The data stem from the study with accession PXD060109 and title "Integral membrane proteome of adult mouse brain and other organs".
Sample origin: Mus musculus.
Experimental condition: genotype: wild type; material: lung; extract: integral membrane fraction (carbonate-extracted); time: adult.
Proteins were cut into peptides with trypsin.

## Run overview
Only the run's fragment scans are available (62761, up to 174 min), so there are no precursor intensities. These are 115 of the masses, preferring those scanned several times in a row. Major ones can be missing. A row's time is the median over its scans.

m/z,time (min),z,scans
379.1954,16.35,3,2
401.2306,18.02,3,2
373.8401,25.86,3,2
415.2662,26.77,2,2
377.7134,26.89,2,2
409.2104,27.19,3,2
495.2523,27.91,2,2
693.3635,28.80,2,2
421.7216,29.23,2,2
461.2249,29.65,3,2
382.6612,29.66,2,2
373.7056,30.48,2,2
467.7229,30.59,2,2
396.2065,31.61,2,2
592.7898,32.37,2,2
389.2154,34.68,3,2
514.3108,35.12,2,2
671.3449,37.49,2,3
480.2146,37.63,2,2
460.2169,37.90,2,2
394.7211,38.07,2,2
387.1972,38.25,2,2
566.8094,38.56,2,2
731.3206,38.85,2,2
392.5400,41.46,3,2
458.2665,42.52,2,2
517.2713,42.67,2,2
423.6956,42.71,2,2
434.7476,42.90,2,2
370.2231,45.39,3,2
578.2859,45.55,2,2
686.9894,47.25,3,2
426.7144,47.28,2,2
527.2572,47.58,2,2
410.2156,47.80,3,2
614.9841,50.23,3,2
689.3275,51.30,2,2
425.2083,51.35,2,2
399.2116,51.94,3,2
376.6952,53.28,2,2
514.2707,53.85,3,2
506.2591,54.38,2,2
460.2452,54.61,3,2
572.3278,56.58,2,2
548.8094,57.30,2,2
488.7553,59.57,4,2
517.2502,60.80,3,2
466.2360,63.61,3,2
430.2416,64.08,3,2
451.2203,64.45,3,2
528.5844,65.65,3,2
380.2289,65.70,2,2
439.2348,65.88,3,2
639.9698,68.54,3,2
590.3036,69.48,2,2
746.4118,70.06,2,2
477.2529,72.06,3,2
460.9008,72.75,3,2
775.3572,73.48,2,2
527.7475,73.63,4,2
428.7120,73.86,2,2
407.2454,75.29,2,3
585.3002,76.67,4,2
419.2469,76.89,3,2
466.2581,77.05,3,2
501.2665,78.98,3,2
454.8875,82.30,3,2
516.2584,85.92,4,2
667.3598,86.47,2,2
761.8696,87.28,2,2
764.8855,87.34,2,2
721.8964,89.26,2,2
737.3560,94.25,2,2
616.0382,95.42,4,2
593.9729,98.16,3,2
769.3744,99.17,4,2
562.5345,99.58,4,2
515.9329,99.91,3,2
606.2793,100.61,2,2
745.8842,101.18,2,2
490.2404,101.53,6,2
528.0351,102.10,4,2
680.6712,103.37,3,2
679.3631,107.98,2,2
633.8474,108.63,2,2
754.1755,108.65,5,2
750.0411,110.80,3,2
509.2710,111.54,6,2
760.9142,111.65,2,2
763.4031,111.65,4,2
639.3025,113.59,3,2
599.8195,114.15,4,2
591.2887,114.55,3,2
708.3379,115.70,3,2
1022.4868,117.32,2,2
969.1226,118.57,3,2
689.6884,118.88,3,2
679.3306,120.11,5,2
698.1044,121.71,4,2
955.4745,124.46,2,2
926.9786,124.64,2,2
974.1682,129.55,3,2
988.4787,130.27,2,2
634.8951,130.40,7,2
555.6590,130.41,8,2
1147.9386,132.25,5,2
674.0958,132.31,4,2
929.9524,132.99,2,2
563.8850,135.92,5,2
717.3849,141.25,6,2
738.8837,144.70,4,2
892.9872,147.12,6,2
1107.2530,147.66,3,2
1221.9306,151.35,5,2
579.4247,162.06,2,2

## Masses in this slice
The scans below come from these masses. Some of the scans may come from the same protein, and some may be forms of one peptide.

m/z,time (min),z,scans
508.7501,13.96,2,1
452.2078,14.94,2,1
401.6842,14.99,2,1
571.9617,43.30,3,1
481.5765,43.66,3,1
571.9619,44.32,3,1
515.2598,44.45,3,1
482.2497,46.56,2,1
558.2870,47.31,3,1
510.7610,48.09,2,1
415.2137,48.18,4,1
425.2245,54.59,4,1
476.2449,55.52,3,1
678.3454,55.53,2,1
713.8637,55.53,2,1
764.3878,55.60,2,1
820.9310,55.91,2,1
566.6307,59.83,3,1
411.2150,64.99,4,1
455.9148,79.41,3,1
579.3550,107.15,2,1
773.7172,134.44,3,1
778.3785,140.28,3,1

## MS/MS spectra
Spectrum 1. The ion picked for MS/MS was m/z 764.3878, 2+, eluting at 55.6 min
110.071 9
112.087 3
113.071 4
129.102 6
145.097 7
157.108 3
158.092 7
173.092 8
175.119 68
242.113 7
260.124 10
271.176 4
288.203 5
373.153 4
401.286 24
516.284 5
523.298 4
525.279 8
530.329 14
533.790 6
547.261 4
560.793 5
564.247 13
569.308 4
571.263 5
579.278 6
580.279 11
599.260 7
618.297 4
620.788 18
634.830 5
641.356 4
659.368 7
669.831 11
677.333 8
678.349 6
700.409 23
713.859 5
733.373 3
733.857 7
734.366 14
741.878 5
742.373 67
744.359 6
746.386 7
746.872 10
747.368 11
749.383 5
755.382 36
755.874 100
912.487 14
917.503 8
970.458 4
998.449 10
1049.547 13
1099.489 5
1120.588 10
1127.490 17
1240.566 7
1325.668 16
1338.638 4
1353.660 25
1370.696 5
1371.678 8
Proposed peptides:
1. TASMAHNREELLR: 99%
From: Band 3 anion transport protein (Slc4a1, P04919)
Assigned peaks: imm. H at 110.071, imm. R-NH3 at 112.087, a2 at 145.097, y1-H2O at 157.108, y1-NH3 at 158.092, b2 at 173.092, y1 at 175.119, b3-H2O at 242.113, b3 at 260.124, y2-NH3 at 271.176, y2 at 288.203, b4-H2O at 373.153, y3 at 401.286, y8-NH3^2 at 525.279, y4 at 530.329, y8^2 at 533.790, y9-NH3^2 at 560.793, b10^2 at 564.247, y9^2 at 569.308, a6 at 571.263, b6 at 599.260, b11^2 at 620.788, y10^2 at 634.830, y5-H2O at 641.356, y5 at 659.368, y11-NH3^2 at 669.831, b12^2 at 677.333, y11^2 at 678.349, y12^2 at 713.859, prec-H2O^2 at 755.382, prec-NH3^2 at 755.874, y7-NH3 at 912.487, b9 at 998.449, y8-NH3 at 1049.547, a10 at 1099.489, y9-NH3 at 1120.588, b10 at 1127.490, b11 at 1240.566, a12 at 1325.668, b12 at 1353.660

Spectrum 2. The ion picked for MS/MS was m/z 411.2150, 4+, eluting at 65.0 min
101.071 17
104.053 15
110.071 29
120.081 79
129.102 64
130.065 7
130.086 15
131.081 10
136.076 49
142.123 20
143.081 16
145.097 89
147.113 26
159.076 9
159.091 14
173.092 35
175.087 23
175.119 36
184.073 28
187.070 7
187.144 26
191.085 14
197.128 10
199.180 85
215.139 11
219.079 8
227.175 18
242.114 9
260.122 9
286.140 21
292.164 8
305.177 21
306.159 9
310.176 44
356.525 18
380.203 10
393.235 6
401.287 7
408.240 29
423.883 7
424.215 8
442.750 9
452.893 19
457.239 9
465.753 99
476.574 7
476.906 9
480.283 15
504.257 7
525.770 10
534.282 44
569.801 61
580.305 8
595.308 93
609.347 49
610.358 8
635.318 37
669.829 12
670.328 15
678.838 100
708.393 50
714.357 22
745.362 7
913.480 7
Proposed peptides:
1. ITASMAHN(+0.98)REELLR: 98%
From: Band 3 anion transport protein (Slc4a1, P04919)
Assigned peaks: imm. M at 104.053, imm. H at 110.071, y1 at 175.119, a2 at 187.144, b2-H2O at 197.128, b2 at 215.139, internal-TAS-H2O at 242.114, internal-TAS at 260.122, y8^3 at 356.525, y9^3 at 380.203, y3 at 401.287, y6^2 at 408.240, y10^3 at 423.883, y10^3 M+1 at 424.215, y11^3 at 452.893, y7-NH3^2 at 457.239, y7^2 at 465.753, y12^3 at 476.574, y12^3 M+1 at 476.906, y8-NH3^2 at 525.770, y8^2 at 534.282, y9^2 at 569.801, y10^2 at 635.318, y11-H2O^2 at 669.829, y11-NH3^2 at 670.328, y11^2 at 678.838, y12^2 at 714.357, y7-NH3 at 913.480

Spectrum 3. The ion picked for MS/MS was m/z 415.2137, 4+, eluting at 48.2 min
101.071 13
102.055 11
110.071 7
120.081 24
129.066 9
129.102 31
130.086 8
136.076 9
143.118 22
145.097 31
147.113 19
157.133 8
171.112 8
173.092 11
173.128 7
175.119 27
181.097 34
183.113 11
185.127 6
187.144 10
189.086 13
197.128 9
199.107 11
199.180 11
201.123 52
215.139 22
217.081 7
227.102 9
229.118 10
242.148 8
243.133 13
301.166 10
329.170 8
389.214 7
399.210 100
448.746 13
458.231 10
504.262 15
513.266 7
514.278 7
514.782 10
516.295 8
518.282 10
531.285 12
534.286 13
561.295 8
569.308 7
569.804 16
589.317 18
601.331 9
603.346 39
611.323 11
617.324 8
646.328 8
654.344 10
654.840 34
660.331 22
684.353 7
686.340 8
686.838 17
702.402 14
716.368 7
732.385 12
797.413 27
Compared with scan 2, this peptide measures about 15.99 Da heavier. Shared peaks include scan 2's b2, y1, y8^2 and y9^2. Moved by the same mass, divided by the ion's charge: that scan's y11^2 to 686.838, y11^3 to 458.231.
Proposed peptides:
1. ITASM(+15.99)AHN(+0.98)REELLR: 55%
2. another sequence or form: 45%
From: Band 3 anion transport protein (Slc4a1, P04919), if the peptide is right
Assigned peaks: imm. E at 102.055, imm. H at 110.071, y1 at 175.119, a2 at 187.144, b2-H2O at 197.128, b2 at 215.139, y11^3 at 458.231, y8^2 at 534.286, y9-NH3^2 at 561.295, y9^2 at 569.804, y11-CH4SO^2 at 654.840, y11^2 at 686.838

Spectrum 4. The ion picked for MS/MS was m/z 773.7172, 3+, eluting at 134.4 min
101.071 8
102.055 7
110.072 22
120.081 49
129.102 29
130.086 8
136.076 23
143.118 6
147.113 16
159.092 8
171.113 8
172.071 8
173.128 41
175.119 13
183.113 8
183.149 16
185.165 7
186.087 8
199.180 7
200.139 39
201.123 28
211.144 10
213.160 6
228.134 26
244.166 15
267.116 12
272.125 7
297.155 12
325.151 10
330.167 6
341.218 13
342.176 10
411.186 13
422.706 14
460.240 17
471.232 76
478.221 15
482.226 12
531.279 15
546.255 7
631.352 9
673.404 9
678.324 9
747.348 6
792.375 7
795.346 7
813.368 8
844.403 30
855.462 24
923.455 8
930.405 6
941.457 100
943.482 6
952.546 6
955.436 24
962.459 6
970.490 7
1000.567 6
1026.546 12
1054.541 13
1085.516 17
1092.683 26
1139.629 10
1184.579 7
Proposed peptides:
1. SLESFLDC(+71.04)SLVLPPTDAPSEK: 70%
2. another sequence or form: 30%
From: Band 3 anion transport protein (Slc4a1, P04919), if the peptide is right
Assigned peaks: imm. E at 102.055, imm. F at 120.081, y1-H2O at 129.102, y1-NH3 at 130.086, y1 at 147.113, a2 at 173.128, b2-H2O at 183.113, internal-LP-CO at 183.149, internal-LV-CO at 185.165, b2 at 201.123, internal-LP at 211.144, internal-LV at 213.160, b3 at 330.167, internal-PPTD at 411.186, y8^2 at 422.706, y4 at 460.240, y9^2 at 471.232, internal-PPTDA at 482.226, y5 at 531.279, b5-H2O at 546.255, y7 at 747.348, b7 at 792.375, y8 at 844.403, y9-H2O at 923.455, y9 at 941.457, y10 at 1054.541

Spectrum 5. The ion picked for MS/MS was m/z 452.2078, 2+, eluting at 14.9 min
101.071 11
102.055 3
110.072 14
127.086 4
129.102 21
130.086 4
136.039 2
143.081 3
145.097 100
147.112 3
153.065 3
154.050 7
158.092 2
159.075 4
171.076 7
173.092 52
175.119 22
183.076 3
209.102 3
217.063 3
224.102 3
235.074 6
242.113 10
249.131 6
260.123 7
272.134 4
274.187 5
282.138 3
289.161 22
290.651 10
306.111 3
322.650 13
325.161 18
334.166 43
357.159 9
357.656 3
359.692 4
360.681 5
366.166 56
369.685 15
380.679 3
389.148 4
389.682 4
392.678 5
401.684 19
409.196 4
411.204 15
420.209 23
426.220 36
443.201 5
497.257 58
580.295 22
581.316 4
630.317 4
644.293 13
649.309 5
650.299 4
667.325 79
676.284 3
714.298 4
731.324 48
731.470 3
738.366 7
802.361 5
Relative to scan 1, this peptide measures about 624.36 Da lighter. The peaks in common include that scan's b2, b3 and y1. Shifted by that mass, divided by the ion's charge: that scan's y10^2 to 322.650 (y5^2 here), y11^2 to 366.166 (y6^2 here), y12^2 to 401.684 (y7^2 here).
Proposed peptides:
1. TASM(+15.99)AHNR: 99%
From: Band 3 anion transport protein (Slc4a1, P04919)
Assigned peaks: imm. H at 110.072, a2 at 145.097, y1-NH3 at 158.092, internal-AS at 159.075, b2 at 173.092, y1 at 175.119, internal-AH at 209.102, internal-SM(+15.99)-H2O at 217.063, internal-SM(+15.99) at 235.074, b3-H2O at 242.113, y4^2 at 249.131, b3 at 260.123, y2-NH3 at 272.134, y2 at 289.161, y5-CH4SO^2 at 290.651, internal-ASM(+15.99) at 306.111, y5^2 at 322.650, y6-CH4SO^2 at 334.166, y6-H2O^2 at 357.159, y6-NH3^2 at 357.656, y6^2 at 366.166, y7-CH4SO^2 at 369.685, b4-H2O at 389.148, y7-H2O^2 at 392.678, y7^2 at 401.684, y3-NH3 at 409.196, prec-CH4SO^2 at 420.209, y3 at 426.220, prec-H2O^2 at 443.201, y4 at 497.257, y5-CH4SO at 580.295, y5 at 644.293, y6-CH4SO at 667.325, y6-NH3 at 714.298, y6 at 731.324, y7-CH4SO at 738.366, y7 at 802.361

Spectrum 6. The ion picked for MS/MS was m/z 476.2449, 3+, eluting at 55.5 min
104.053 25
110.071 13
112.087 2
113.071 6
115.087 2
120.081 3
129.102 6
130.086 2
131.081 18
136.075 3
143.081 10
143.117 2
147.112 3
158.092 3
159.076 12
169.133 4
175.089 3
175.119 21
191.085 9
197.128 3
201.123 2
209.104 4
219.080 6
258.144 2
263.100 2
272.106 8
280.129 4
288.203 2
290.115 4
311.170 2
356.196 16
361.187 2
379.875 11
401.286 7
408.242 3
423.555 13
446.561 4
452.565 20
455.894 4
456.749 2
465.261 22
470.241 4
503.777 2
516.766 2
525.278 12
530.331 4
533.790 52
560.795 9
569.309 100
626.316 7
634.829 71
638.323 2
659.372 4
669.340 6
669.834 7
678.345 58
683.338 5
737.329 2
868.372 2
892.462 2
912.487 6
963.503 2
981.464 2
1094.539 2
Relative to scan 1, the neutral mass is about 101.05 Da lighter. The peaks in common include scan 1's y2, y3, y4, y5, y8^2, y9^2, y10^2 and y11^2. Moved by the same mass: that scan's b3 to 159.076 (b2 here).
Proposed peptides:
1. ASMAHNREELLR: 99%
From: Band 3 anion transport protein (Slc4a1, P04919)
Assigned peaks: imm. M at 104.053, imm. H at 110.071, imm. R-NH3 at 112.087, a2 at 131.081, y1-NH3 at 158.092, b2 at 159.076, y1 at 175.119, internal-SM-CO at 191.085, internal-AH at 209.104, internal-SM at 219.080, b3-H2O at 272.106, y2 at 288.203, b3 at 290.115, y9^3 at 379.875, y3 at 401.286, y6^2 at 408.242, y10^3 at 423.555, y11^3 at 452.565, y7-NH3^2 at 456.749, y7^2 at 465.261, prec-H2O^3 at 470.241, y8-NH3^2 at 525.278, y4 at 530.331, y8^2 at 533.790, y9-NH3^2 at 560.795, y9^2 at 569.309, y10-NH3^2 at 626.316, y10^2 at 634.829, y5 at 659.372, y11-H2O^2 at 669.340, y11-NH3^2 at 669.834, y11^2 at 678.345, y7-NH3 at 912.487

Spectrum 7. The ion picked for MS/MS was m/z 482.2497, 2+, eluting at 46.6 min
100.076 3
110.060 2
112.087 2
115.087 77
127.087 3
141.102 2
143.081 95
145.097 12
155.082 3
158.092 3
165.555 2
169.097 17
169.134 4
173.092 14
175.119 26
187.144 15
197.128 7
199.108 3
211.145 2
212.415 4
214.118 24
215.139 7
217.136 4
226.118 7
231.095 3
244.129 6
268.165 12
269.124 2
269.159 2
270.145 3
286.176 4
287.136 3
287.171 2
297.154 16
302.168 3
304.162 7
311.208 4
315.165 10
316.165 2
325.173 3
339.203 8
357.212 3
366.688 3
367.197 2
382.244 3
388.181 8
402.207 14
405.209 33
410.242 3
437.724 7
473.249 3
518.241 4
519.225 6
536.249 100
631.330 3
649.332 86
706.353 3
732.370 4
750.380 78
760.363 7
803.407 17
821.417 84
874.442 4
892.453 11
Proposed peptides:
1. AAATLMTER: 99%
From: Band 3 anion transport protein (Slc4a1, P04919)
Assigned peaks: imm. R-NH3 at 112.087, a2 at 115.087, b2 at 143.081, internal-AT-CO at 145.097, internal-AT-H2O at 155.082, y1-NH3 at 158.092, internal-AT at 173.092, y1 at 175.119, internal-TL-CO at 187.144, internal-TL-H2O at 197.128, b3 at 214.118, internal-TL at 215.139, internal-AAT-H2O at 226.118, internal-TE at 231.095, internal-AAT at 244.129, internal-ATL-H2O at 268.165, internal-ATL at 286.176, y2-NH3 at 287.136, a4 at 287.171, b4-H2O at 297.154, y2 at 304.162, b4 at 315.165, y5-H2O^2 at 316.165, y5^2 at 325.173, internal-AATL at 357.212, y6-H2O^2 at 366.688, y3-NH3 at 388.181, y7-H2O^2 at 402.207, y3 at 405.209, b5-H2O at 410.242, y8-H2O^2 at 437.724, prec-H2O^2 at 473.249, y4-H2O at 518.241, y4-NH3 at 519.225, y4 at 536.249, y5 at 649.332, y6-H2O at 732.370, y6 at 750.380, y7-H2O at 803.407, y7 at 821.417, y8-H2O at 874.442, y8 at 892.453

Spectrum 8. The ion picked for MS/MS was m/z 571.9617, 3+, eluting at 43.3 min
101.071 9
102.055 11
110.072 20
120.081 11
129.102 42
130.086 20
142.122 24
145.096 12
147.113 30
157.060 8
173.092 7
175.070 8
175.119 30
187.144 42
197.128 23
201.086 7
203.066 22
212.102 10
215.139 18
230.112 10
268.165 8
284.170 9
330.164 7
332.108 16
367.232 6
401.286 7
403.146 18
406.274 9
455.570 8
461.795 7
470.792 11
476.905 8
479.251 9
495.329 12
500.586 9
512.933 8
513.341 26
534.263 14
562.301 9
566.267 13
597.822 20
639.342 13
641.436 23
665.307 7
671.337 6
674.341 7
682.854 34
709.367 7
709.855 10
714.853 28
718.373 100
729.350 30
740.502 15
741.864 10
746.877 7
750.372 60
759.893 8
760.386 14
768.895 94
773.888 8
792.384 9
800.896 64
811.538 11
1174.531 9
Compared with scan 2, this peptide measures about 72.03 Da heavier. The peaks in common include scan 2's b2, y1 and y3. Shifted by that mass, divided by the ion's charge: scan 2's y10^2 to 671.337, y11^2 to 714.853, y11^3 to 476.905, y12^2 to 750.372, y12^3 to 500.586.
Proposed peptides:
1. ITASM(+15.99)AH(+57.02)NREELLR: 55%
2. ITASM(+15.99)AHNREE(+57.02)LLR: 10%
3. ITASM(+15.99)AHNRE(+57.02)ELLR: 10%
4. another sequence or form: 25%
The doubt is over which residue is modified.
From: Band 3 anion transport protein (Slc4a1, P04919), if the peptide is right
Assigned peaks (top candidate): imm. E at 102.055, imm. H at 110.072, y1 at 175.119, a2 at 187.144, b2-H2O at 197.128, b2 at 215.139, b3-H2O at 268.165, y3 at 401.286, y11^3 at 476.905, y12^3 at 500.586, y13^3 at 534.263, y8^2 at 562.301, y9^2 at 597.822, y10-CH4SO^2 at 639.342, y10^2 at 671.337, y11-CH4SO^2 at 682.854, y11^2 at 714.853, y12-CH4SO^2 at 718.373, y12-NH3^2 at 741.864, y12^2 at 750.372, y13-CH4SO^2 at 768.895, y13-NH3^2 at 792.384, y13^2 at 800.896

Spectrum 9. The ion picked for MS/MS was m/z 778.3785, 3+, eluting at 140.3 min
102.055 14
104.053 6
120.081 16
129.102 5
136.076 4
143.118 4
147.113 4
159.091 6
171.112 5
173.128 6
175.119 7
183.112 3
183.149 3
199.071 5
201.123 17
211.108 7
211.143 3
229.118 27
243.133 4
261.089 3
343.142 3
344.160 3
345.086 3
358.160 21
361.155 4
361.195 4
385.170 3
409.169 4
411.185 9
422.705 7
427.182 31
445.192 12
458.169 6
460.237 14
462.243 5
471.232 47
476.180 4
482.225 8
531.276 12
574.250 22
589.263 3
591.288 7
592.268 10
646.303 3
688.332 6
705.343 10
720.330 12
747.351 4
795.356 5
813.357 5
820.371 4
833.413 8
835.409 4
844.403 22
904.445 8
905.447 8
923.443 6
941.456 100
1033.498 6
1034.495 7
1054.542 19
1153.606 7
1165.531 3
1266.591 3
Proposed peptides:
1. (+27.99)-SLESFLDC(+57.02)SLVLPPTDAPSEK: 90%
From: Band 3 anion transport protein (Slc4a1, P04919)
Assigned peaks: imm. E at 102.055, imm. F at 120.081, y1-H2O at 129.102, y1 at 147.113, internal-LP-CO at 183.149, a2 at 201.123, b2-H2O at 211.108, internal-LP at 211.143, b2 at 229.118, internal-LE at 243.133, internal-C(+57.02)SL-H2O at 343.142, b3 at 358.160, internal-C(+57.02)SL at 361.155, internal-PTDA at 385.170, internal-PPTD at 411.185, y8^2 at 422.705, b4-H2O at 427.182, b4 at 445.192, y4 at 460.237, y9^2 at 471.232, internal-LDC(+57.02)S at 476.180, internal-PPTDA at 482.225, y5 at 531.276, b5-H2O at 574.250, y6 at 646.303, b6 at 705.343, y7 at 747.351, b7 at 820.371, y8 at 844.403, y9-H2O at 923.443, y9 at 941.456, y10 at 1054.542, y11 at 1153.606

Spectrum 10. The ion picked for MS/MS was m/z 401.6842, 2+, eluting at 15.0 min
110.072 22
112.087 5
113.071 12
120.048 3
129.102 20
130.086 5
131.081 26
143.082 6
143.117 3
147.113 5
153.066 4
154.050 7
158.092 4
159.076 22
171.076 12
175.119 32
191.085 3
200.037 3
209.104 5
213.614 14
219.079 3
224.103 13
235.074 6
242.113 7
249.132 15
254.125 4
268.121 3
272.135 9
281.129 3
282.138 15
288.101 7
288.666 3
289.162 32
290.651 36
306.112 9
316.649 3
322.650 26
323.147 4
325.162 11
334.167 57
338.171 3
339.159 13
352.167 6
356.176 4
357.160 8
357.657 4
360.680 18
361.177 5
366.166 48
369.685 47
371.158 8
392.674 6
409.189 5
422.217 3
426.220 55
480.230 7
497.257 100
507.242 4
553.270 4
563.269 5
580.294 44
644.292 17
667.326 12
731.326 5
Relative to scan 5, the neutral mass is about 101.05 Da lighter. Shared peaks include scan 5's y2, y3, y4, y4^2, y5, y5^2, y6 and y6^2. Moved by the same mass: scan 5's b3 to 159.076 (b2 here).
Proposed peptides:
1. ASM(+15.99)AHNR: 99%
From: Band 3 anion transport protein (Slc4a1, P04919)
Assigned peaks: imm. H at 110.072, imm. R-NH3 at 112.087, a2 at 131.081, y1-NH3 at 158.092, b2 at 159.076, y1 at 175.119, internal-M(+15.99)A-CO at 191.085, internal-AH at 209.104, internal-M(+15.99)A at 219.079, internal-SM(+15.99) at 235.074, b3-CH4SO at 242.113, y4^2 at 249.132, y2-NH3 at 272.135, b3-H2O at 288.101, y2 at 289.162, y5-CH4SO^2 at 290.651, b3 at 306.112, y5^2 at 322.650, internal-AHN at 323.147, y6-CH4SO^2 at 334.167, y6-H2O^2 at 357.160, y6-NH3^2 at 357.657, y6^2 at 366.166, prec-CH4SO^2 at 369.685, y3 at 426.220, y4-NH3 at 480.230, y4 at 497.257, y5-CH4SO at 580.294, y5 at 644.292, y6-CH4SO at 667.326, y6 at 731.326

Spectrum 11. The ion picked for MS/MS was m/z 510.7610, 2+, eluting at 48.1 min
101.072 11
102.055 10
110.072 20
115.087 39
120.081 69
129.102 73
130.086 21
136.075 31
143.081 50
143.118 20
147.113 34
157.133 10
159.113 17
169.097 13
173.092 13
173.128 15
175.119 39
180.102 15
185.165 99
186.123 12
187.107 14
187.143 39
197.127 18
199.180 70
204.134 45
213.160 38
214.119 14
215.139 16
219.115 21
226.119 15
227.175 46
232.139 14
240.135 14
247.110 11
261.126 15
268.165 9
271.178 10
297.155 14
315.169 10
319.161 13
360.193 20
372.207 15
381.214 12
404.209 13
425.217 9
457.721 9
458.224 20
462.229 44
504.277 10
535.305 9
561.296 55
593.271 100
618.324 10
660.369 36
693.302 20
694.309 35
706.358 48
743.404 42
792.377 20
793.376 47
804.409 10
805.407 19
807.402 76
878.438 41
Relative to scan 7, the neutral mass is about 57.02 Da heavier. The peaks in common include that scan's b2, b3, b4 and y1. Shifted by that mass: that scan's y3 to 462.229, y4 to 593.271, y5 to 706.358, y6 to 807.402, y7 to 878.438.
Proposed peptides:
1. AAATLMTE(+57.02)R: 70%
2. another sequence or form: 30%
From: Band 3 anion transport protein (Slc4a1, P04919), if the peptide is right
Assigned peaks: a2 at 115.087, b2 at 143.081, y1 at 175.119, a3 at 186.123, b3 at 214.119, b4-H2O at 297.155, b4 at 315.169, y6^2 at 404.209, y3 at 462.229, y4 at 593.271, y5 at 706.358, y6 at 807.402, y7 at 878.438

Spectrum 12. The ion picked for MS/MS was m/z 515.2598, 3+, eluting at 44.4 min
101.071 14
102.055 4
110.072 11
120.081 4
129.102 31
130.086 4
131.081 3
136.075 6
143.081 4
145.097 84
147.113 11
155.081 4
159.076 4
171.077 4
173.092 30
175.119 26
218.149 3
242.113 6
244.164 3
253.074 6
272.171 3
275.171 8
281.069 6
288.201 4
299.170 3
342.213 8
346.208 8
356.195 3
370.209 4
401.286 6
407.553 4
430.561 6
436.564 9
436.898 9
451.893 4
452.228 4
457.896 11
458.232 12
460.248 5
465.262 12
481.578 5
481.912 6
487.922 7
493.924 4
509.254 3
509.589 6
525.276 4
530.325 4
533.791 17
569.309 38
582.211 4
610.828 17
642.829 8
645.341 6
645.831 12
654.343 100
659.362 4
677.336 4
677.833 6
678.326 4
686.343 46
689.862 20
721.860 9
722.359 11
Against scan 1, this peptide measures about 16.00 Da heavier. Shared peaks include that scan's b2, y1, y2, y3, y4, y8^2 and y9^2. Moved by the same mass, divided by the ion's charge: scan 1's y10^2 to 642.829, y11^2 to 686.343, y12^2 to 721.860.
Proposed peptides:
1. TASM(+15.99)AHNREELLR: 99%
From: Band 3 anion transport protein (Slc4a1, P04919)
Assigned peaks: imm. E at 102.055, imm. H at 110.072, internal-AS-CO at 131.081, a2 at 145.097, b2-H2O at 155.081, internal-AS at 159.076, b2 at 173.092, y1 at 175.119, b3-H2O at 242.113, y2 at 288.201, y3 at 401.286, y11^3 at 457.896, y11^3 M+1 at 458.232, y7^2 at 465.262, y12^3 at 481.578, y12^3 M+1 at 481.912, prec-CH4SO^3 at 493.924, prec-H2O^3 at 509.254, prec-NH3^3 at 509.589, y8-NH3^2 at 525.276, y4 at 530.325, y8^2 at 533.791, y9^2 at 569.309, y10-CH4SO^2 at 610.828, y10^2 at 642.829, y11-CH4SO^2 at 654.343, y11-H2O^2 at 677.336, y11-NH3^2 at 677.833, y11^2 at 686.343, y12-CH4SO^2 at 689.862, y12^2 at 721.860, y12^2 M+1 at 722.359

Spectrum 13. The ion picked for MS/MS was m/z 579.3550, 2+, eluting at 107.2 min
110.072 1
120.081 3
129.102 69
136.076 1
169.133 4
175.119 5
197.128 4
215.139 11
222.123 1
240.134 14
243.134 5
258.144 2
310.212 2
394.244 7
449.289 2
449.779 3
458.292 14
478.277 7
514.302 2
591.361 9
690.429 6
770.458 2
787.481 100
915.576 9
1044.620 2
Proposed peptides:
1. LEKPVLGFVR: 99%
From: Band 3 anion transport protein (Slc4a1, P04919)
Assigned peaks: imm. F at 120.081, internal-PV-CO at 169.133, y1 at 175.119, internal-PV at 197.128, a2 at 215.139, internal-EK-H2O at 240.134, b2 at 243.134, internal-EK at 258.144, internal-PVL at 310.212, y7^2 at 394.244, y8-NH3^2 at 449.779, y8^2 at 458.292, y4 at 478.277, y9-NH3^2 at 514.302, y5 at 591.361, y6 at 690.429, y7-NH3 at 770.458, y7 at 787.481, y8 at 915.576, y9 at 1044.620

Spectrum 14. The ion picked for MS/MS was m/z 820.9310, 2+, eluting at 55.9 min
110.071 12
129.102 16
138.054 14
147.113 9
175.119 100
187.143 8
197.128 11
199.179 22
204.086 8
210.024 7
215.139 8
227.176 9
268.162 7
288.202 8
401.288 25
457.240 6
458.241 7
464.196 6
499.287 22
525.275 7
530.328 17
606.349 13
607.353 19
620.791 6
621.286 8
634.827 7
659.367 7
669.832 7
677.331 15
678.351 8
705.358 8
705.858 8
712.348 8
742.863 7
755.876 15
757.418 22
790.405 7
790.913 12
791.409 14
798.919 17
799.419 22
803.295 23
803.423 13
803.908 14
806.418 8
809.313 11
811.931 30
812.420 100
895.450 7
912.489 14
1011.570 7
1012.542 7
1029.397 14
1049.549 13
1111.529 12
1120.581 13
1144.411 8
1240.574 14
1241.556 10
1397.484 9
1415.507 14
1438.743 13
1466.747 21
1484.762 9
Against scan 2, the neutral mass is about 0.98 Da lighter. Recurring here: that scan's b2, y1 and y3. Moved by the same mass, divided by the ion's charge: that scan's y10^2 to 634.827, y11^2 to 678.351.
Proposed peptides:
1. ITASMAHNREELLR: 99%
From: Band 3 anion transport protein (Slc4a1, P04919)
Assigned peaks: imm. H at 110.071, y1 at 175.119, a2 at 187.143, b2-H2O at 197.128, internal-LL-CO at 199.179, b2 at 215.139, internal-LL at 227.176, b3-H2O at 268.162, y2 at 288.202, y3 at 401.288, y8-NH3^2 at 525.275, y4 at 530.328, b11^2 at 620.791, y10^2 at 634.827, y5 at 659.367, y11-NH3^2 at 669.832, b12^2 at 677.331, y11^2 at 678.351, y12-NH3^2 at 705.358, y12-NH3^2 M+1 at 705.858, b7 at 712.348, y13-NH3^2 at 755.876, prec-H2O^2 at 811.931, prec-NH3^2 at 812.420, y7-NH3 at 912.489, y8-NH3 at 1049.549, b10 at 1111.529, y9-NH3 at 1120.581, b11 at 1240.574, a13 at 1438.743, b13 at 1466.747

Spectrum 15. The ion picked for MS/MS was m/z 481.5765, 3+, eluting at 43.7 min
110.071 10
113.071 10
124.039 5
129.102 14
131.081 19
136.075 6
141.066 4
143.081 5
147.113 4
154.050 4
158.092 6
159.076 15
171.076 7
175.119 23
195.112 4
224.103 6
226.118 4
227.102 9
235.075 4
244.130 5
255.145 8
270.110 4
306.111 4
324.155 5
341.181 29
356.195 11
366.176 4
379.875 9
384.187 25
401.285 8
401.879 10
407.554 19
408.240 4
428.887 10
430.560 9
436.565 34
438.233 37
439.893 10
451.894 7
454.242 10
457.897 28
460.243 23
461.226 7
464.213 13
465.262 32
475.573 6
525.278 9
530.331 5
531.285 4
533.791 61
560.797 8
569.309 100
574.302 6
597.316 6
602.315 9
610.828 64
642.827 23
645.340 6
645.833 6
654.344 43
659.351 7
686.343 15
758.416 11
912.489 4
Compared with scan 6, this peptide measures about 15.99 Da heavier. Shared peaks include that scan's y1, y3, y4, y6^2, y7^2, y8^2, y9^2 and y9^3. Moved by the same mass, divided by the ion's charge: scan 6's b3 to 306.111, y10^2 to 642.827, y10^3 to 428.887, y11^2 to 686.343, y11^3 to 457.897.
Proposed peptides:
1. ASM(+15.99)AHNREELLR: 99%
From: Band 3 anion transport protein (Slc4a1, P04919)
Assigned peaks: imm. H at 110.071, a2 at 131.081, b2-H2O at 141.066, y1-NH3 at 158.092, b2 at 159.076, y1 at 175.119, b3 at 306.111, y9^3 at 379.875, y3 at 401.285, y6^2 at 408.240, y10^3 at 428.887, y11^3 at 457.897, prec-CH4SO^3 at 460.243, y7^2 at 465.262, prec-H2O^3 at 475.573, y8-NH3^2 at 525.278, y4 at 530.331, y8^2 at 533.791, y9-NH3^2 at 560.797, y9^2 at 569.309, y10-CH4SO^2 at 610.828, y10^2 at 642.827, y11-CH4SO^2 at 654.344, y11^2 at 686.343, y7-NH3 at 912.489

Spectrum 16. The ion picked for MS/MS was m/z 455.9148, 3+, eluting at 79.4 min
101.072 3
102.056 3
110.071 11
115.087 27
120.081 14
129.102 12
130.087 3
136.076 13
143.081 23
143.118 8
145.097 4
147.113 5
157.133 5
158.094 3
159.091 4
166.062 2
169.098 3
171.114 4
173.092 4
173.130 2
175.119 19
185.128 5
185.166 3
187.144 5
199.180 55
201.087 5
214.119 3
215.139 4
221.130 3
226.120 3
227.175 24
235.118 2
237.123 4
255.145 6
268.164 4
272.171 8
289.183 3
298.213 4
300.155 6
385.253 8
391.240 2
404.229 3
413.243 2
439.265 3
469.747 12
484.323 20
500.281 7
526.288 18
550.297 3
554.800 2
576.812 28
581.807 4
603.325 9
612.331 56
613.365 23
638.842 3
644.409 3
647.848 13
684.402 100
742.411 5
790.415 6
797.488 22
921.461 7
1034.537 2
Relative to scan 7, the neutral mass is about 402.24 Da heavier. Shared peaks include that scan's b2, b3 and y1. Moved by the same mass, divided by the ion's charge: that scan's y5^2 to 526.288 (y8^2 here).
Proposed peptides:
1. AAATLMTERVFR: 99%
From: Band 3 anion transport protein (Slc4a1, P04919)
Assigned peaks: imm. E at 102.056, a2 at 115.087, imm. F at 120.081, b2 at 143.081, y1-NH3 at 158.094, y1 at 175.119, b3 at 214.119, y4^2 at 289.183, y6^2 at 404.229, y7^2 at 469.747, y8^2 at 526.288, y9^2 at 576.812, y10-H2O^2 at 603.325, y10^2 at 612.331, y11-H2O^2 at 638.842, y11^2 at 647.848, y6-NH3 at 790.415, y7-NH3 at 921.461, y8-NH3 at 1034.537

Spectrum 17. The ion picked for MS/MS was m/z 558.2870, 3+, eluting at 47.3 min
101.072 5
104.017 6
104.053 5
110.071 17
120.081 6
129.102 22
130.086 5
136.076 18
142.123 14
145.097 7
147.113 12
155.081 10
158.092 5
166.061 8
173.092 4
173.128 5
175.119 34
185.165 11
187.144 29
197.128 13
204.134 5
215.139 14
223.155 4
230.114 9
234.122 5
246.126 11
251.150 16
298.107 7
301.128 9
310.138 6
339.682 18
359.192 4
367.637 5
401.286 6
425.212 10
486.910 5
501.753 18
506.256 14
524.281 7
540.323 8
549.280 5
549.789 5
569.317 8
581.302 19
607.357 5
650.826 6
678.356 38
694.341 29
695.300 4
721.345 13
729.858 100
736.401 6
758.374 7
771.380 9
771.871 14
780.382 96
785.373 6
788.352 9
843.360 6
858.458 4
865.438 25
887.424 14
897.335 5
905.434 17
Relative to scan 14, this peptide measures about 31.99 Da heavier. Recurring here: that scan's b2, y1 and y3. Moved by the same mass, divided by the ion's charge: that scan's y10^2 to 650.826, y11^2 to 694.341.
Proposed peptides:
1. ITASM(+31.99)AHNREELLR: 80%
2. another sequence or form: 20%
From: Band 3 anion transport protein (Slc4a1, P04919), if the peptide is right
Assigned peaks: imm. M at 104.053, imm. H at 110.071, internal-TA-CO at 145.097, internal-TA-H2O at 155.081, y1-NH3 at 158.092, internal-TA at 173.092, y1 at 175.119, a2 at 187.144, b2-H2O at 197.128, b2 at 215.139, y3 at 401.286, y12^3 at 486.910, y10^2 at 650.826, y11^2 at 694.341, y12-NH3^2 at 721.345, y12^2 at 729.858, y13-H2O^2 at 771.380, y13-NH3^2 at 771.871, y13^2 at 780.382

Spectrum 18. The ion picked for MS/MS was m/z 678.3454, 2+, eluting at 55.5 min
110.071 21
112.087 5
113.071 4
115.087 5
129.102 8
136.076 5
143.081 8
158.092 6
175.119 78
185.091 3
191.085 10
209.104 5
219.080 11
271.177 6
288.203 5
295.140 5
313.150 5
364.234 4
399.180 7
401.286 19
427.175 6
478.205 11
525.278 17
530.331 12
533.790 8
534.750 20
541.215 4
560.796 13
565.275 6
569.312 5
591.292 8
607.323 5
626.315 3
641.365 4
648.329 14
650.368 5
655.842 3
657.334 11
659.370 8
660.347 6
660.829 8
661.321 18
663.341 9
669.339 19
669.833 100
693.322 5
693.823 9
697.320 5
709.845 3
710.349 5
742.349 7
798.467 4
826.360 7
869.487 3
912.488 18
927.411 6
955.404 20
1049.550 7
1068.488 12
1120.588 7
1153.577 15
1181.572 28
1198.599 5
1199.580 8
Relative to scan 6, the neutral mass is about 71.04 Da lighter. Shared peaks include scan 6's y1, y2, y3, y4, y5, y8^2 and y9^2. Shifted by that mass: that scan's b3 to 219.080 (b2 here).
Proposed peptides:
1. SMAHNREELLR: 99%
From: Band 3 anion transport protein (Slc4a1, P04919)
Assigned peaks: imm. H at 110.071, imm. R-NH3 at 112.087, y1-NH3 at 158.092, y1 at 175.119, a2 at 191.085, internal-AH at 209.104, b2 at 219.080, y2-NH3 at 271.177, y2 at 288.203, a4 at 399.180, y3 at 401.286, b4 at 427.175, b8^2 at 478.205, y8-NH3^2 at 525.278, y4 at 530.331, y8^2 at 533.790, b9^2 at 534.750, b5 at 541.215, y9-NH3^2 at 560.796, y9^2 at 569.312, b10^2 at 591.292, y10-NH3^2 at 626.315, y5-H2O at 641.365, y5 at 659.370, prec-H2O^2 at 669.339, prec-NH3^2 at 669.833, b6 at 697.320, b7 at 826.360, y7-NH3 at 912.488, a8 at 927.411, b8 at 955.404, y8-NH3 at 1049.550, b9 at 1068.488, y9-NH3 at 1120.588, a10 at 1153.577, b10 at 1181.572

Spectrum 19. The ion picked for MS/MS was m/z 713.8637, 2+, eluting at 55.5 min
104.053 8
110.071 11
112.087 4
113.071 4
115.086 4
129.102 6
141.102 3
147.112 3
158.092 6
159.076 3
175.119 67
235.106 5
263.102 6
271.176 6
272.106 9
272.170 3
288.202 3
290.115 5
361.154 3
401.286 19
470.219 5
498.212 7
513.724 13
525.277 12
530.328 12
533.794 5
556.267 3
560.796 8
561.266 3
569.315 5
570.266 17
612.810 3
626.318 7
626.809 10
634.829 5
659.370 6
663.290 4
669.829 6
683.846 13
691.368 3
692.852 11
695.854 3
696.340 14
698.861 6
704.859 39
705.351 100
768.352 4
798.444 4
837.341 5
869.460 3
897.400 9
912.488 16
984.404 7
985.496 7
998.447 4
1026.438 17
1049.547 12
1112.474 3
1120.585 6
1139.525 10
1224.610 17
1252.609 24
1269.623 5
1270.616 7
The same neutral mass as scan 6, at another charge and at about the same time. The peaks in common include that scan's y1, y2, y3, y4, y5, y8^2, y9^2 and y10^2.
Proposed peptides:
1. ASMAHNREELLR: 99%
From: Band 3 anion transport protein (Slc4a1, P04919)
Assigned peaks: imm. M at 104.053, imm. H at 110.071, imm. R-NH3 at 112.087, y1-NH3 at 158.092, b2 at 159.076, y1 at 175.119, y2-NH3 at 271.176, b3-H2O at 272.106, y2 at 288.202, b3 at 290.115, b4 at 361.154, y3 at 401.286, a5 at 470.219, b5 at 498.212, b9^2 at 513.724, y8-NH3^2 at 525.277, y4 at 530.328, y8^2 at 533.794, y9-NH3^2 at 560.796, b10-H2O^2 at 561.266, y9^2 at 569.315, b10^2 at 570.266, y10-NH3^2 at 626.318, b11^2 at 626.809, y10^2 at 634.829, y5 at 659.370, y11-NH3^2 at 669.829, prec-H2O^2 at 704.859, prec-NH3^2 at 705.351, b7 at 768.352, y6-NH3 at 798.444, b8 at 897.400, y7-NH3 at 912.488, a9 at 998.447, b9 at 1026.438, y8-NH3 at 1049.547, y9-NH3 at 1120.585, b10 at 1139.525, a11 at 1224.610, b11 at 1252.609

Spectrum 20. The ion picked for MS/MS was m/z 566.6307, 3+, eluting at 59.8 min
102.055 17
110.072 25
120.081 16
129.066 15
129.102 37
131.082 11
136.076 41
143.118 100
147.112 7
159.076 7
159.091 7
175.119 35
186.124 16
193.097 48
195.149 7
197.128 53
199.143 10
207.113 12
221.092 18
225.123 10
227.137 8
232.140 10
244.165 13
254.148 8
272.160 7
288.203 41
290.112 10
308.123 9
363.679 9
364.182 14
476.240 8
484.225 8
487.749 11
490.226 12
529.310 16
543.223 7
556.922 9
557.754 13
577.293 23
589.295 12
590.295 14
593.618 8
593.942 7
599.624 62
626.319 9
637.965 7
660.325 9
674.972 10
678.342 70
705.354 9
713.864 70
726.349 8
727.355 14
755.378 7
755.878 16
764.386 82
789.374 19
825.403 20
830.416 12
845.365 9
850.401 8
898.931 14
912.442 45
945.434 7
Proposed peptides:
1. (+57.02)-ITASMAHNREELLR: 40%
2. another sequence or form: 60%
From: Band 3 anion transport protein (Slc4a1, P04919), if the peptide is right
Assigned peaks: imm. E at 102.055, imm. H at 110.072, a1 at 143.118, y1 at 175.119, a2 at 244.165, b2-H2O at 254.148, b2 at 272.160, y2 at 288.203, y10-NH3^2 at 626.319, y11^2 at 678.342, y12-NH3^2 at 705.354, y12^2 at 713.864, y13-H2O^2 at 755.378, y13-NH3^2 at 755.878, y13^2 at 764.386

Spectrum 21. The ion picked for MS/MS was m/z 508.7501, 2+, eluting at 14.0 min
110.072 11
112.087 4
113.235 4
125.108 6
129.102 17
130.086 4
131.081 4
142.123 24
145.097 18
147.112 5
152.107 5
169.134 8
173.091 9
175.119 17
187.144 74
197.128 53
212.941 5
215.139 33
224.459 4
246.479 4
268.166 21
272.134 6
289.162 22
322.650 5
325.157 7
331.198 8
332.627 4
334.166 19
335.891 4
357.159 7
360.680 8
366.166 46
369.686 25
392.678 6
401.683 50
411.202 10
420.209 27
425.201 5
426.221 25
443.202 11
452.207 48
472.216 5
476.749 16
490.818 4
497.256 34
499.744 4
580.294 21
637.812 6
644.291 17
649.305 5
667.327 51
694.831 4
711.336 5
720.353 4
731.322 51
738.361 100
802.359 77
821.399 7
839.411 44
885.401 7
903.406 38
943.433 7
Compared with scan 5, the neutral mass is about 113.08 Da heavier. The peaks in common include scan 5's y3, y4, y5, y5^2, y6, y6^2, y7 and y7^2.
Proposed peptides:
1. ITASM(+15.99)AHNR: 99%
From: Band 3 anion transport protein (Slc4a1, P04919)
Assigned peaks: imm. H at 110.072, imm. R-NH3 at 112.087, internal-TA-CO at 145.097, internal-TA at 173.091, y1 at 175.119, a2 at 187.144, b2-H2O at 197.128, b2 at 215.139, b3-H2O at 268.166, y2-NH3 at 272.134, y2 at 289.162, y5^2 at 322.650, y6-CH4SO^2 at 334.166, y6-H2O^2 at 357.159, y6^2 at 366.166, y7-CH4SO^2 at 369.686, y7-H2O^2 at 392.678, y7^2 at 401.683, y8-CH4SO^2 at 420.209, y3 at 426.221, y8-H2O^2 at 443.202, y8^2 at 452.207, prec-CH4SO^2 at 476.749, y4 at 497.256, prec-H2O^2 at 499.744, y5-CH4SO at 580.294, y5 at 644.291, y6-CH4SO at 667.327, y6 at 731.322, y7-CH4SO at 738.361, y7 at 802.359, y8-CH4SO at 839.411, y8-H2O at 885.401, y8 at 903.406

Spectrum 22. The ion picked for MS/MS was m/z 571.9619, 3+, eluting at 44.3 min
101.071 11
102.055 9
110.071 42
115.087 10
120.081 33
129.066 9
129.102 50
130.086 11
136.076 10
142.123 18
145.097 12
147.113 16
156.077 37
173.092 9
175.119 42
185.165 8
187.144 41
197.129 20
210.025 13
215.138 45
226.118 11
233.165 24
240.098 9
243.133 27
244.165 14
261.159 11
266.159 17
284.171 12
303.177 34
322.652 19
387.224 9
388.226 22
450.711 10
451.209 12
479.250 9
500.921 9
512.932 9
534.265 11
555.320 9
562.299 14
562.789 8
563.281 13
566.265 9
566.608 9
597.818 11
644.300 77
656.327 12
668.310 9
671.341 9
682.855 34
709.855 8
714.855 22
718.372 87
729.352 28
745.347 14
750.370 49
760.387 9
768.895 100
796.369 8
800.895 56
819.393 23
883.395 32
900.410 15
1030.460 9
Relative to scan 14, this peptide measures about 73.02 Da heavier. Shared peaks include that scan's b2 and y1. Shifted by that mass, divided by the ion's charge: scan 14's y10^2 to 671.341, y11^2 to 714.855.
Proposed peptides:
1. ITASM(+15.99)AH(+57.02)NREELLR: 55%
2. ITASM(+15.99)AHNRE(+57.02)ELLR: 10%
3. ITASM(+15.99)AHNREE(+57.02)LLR: 10%
4. another sequence or form: 25%
The doubt is over which residue is modified.
From: Band 3 anion transport protein (Slc4a1, P04919), if the peptide is right
Assigned peaks (top candidate): imm. E at 102.055, imm. H at 110.071, y1 at 175.119, a2 at 187.144, b2-H2O at 197.129, b2 at 215.138, y13^3 at 534.265, y8^2 at 562.299, y9^2 at 597.818, y10^2 at 671.341, y11-CH4SO^2 at 682.855, y11^2 at 714.855, y12-CH4SO^2 at 718.372, y12^2 at 750.370, y13-CH4SO^2 at 768.895, y13^2 at 800.895

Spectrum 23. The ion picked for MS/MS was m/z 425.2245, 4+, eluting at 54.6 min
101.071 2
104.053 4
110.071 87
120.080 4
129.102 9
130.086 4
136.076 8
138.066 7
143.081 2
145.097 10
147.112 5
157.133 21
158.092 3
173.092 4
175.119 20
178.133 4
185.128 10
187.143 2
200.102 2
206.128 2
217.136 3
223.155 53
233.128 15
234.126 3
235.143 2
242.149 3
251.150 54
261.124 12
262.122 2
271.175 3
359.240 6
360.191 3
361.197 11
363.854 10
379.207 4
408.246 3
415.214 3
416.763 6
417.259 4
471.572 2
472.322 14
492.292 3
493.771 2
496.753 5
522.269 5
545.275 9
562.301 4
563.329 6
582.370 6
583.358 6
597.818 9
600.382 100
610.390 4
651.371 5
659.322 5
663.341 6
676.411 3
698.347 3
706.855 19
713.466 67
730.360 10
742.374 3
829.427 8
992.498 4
Proposed peptides:
1. ITASMAH(+57.02)NREELLR: 25%
2. ITASMAHNRE(+57.02)ELLR: 25%
3. ITASMAHNREE(+57.02)LLR: 25%
4. another sequence or form: 25%
The doubt is over which residue is modified.
From: Band 3 anion transport protein (Slc4a1, P04919), if the peptide is right
Assigned peaks (top candidate): imm. M at 104.053, imm. H at 110.071, y1-NH3 at 158.092, y1 at 175.119, a2 at 187.143, y2-NH3 at 271.175, y11^3 at 471.572, y8^2 at 562.301, y9^2 at 597.818, y10^2 at 663.341, y11-NH3^2 at 698.347, y11^2 at 706.855, y12^2 at 742.374

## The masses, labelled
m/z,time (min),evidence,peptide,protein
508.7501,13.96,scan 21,ITASM(+15.99)AHNR,Slc4a1
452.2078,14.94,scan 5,TASM(+15.99)AHNR,Slc4a1
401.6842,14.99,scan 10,ASM(+15.99)AHNR,Slc4a1
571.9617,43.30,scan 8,ITASM(+15.99)AH(+57.02)NREELLR (uncertain),"Slc4a1, if the peptide is right"
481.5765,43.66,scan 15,ASM(+15.99)AHNREELLR,Slc4a1
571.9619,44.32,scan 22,ITASM(+15.99)AH(+57.02)NREELLR (uncertain),"Slc4a1, if the peptide is right"
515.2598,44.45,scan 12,TASM(+15.99)AHNREELLR,Slc4a1
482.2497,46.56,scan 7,AAATLMTER,Slc4a1
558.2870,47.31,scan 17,ITASM(+31.99)AHNREELLR (uncertain),"Slc4a1, if the peptide is right"
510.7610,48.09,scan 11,AAATLMTE(+57.02)R (uncertain),"Slc4a1, if the peptide is right"
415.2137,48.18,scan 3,ITASM(+15.99)AHN(+0.98)REELLR (uncertain),"Slc4a1, if the peptide is right"
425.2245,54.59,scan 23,ITASMAH(+57.02)NREELLR (only a guess),"Slc4a1, if the peptide is right"
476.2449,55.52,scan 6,ASMAHNREELLR,Slc4a1
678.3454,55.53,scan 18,SMAHNREELLR,Slc4a1
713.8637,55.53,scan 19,ASMAHNREELLR,Slc4a1
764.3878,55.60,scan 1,TASMAHNREELLR,Slc4a1
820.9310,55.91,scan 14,ITASMAHNREELLR,Slc4a1
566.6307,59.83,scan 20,(+57.02)-ITASMAHNREELLR (only a guess),"Slc4a1, if the peptide is right"
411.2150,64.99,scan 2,ITASMAHN(+0.98)REELLR,Slc4a1
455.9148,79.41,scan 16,AAATLMTERVFR,Slc4a1
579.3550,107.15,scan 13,LEKPVLGFVR,Slc4a1
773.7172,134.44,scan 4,SLESFLDC(+71.04)SLVLPPTDAPSEK (uncertain),"Slc4a1, if the peptide is right"
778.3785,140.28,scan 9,(+27.99)-SLESFLDC(+57.02)SLVLPPTDAPSEK,Slc4a1

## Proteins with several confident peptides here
- Scans 1, 2, 5, 6, 7, 9, 10, 12, 13, 14, 15, 16, 18, 19 and 21: 11 peptides of Band 3 anion transport protein (Slc4a1, P04919). These scans cover residues 250-259 and 297-343 of its 929 residues. Scans 3, 4, 8, 11, 17, 20, 22 and 23 may belong here too.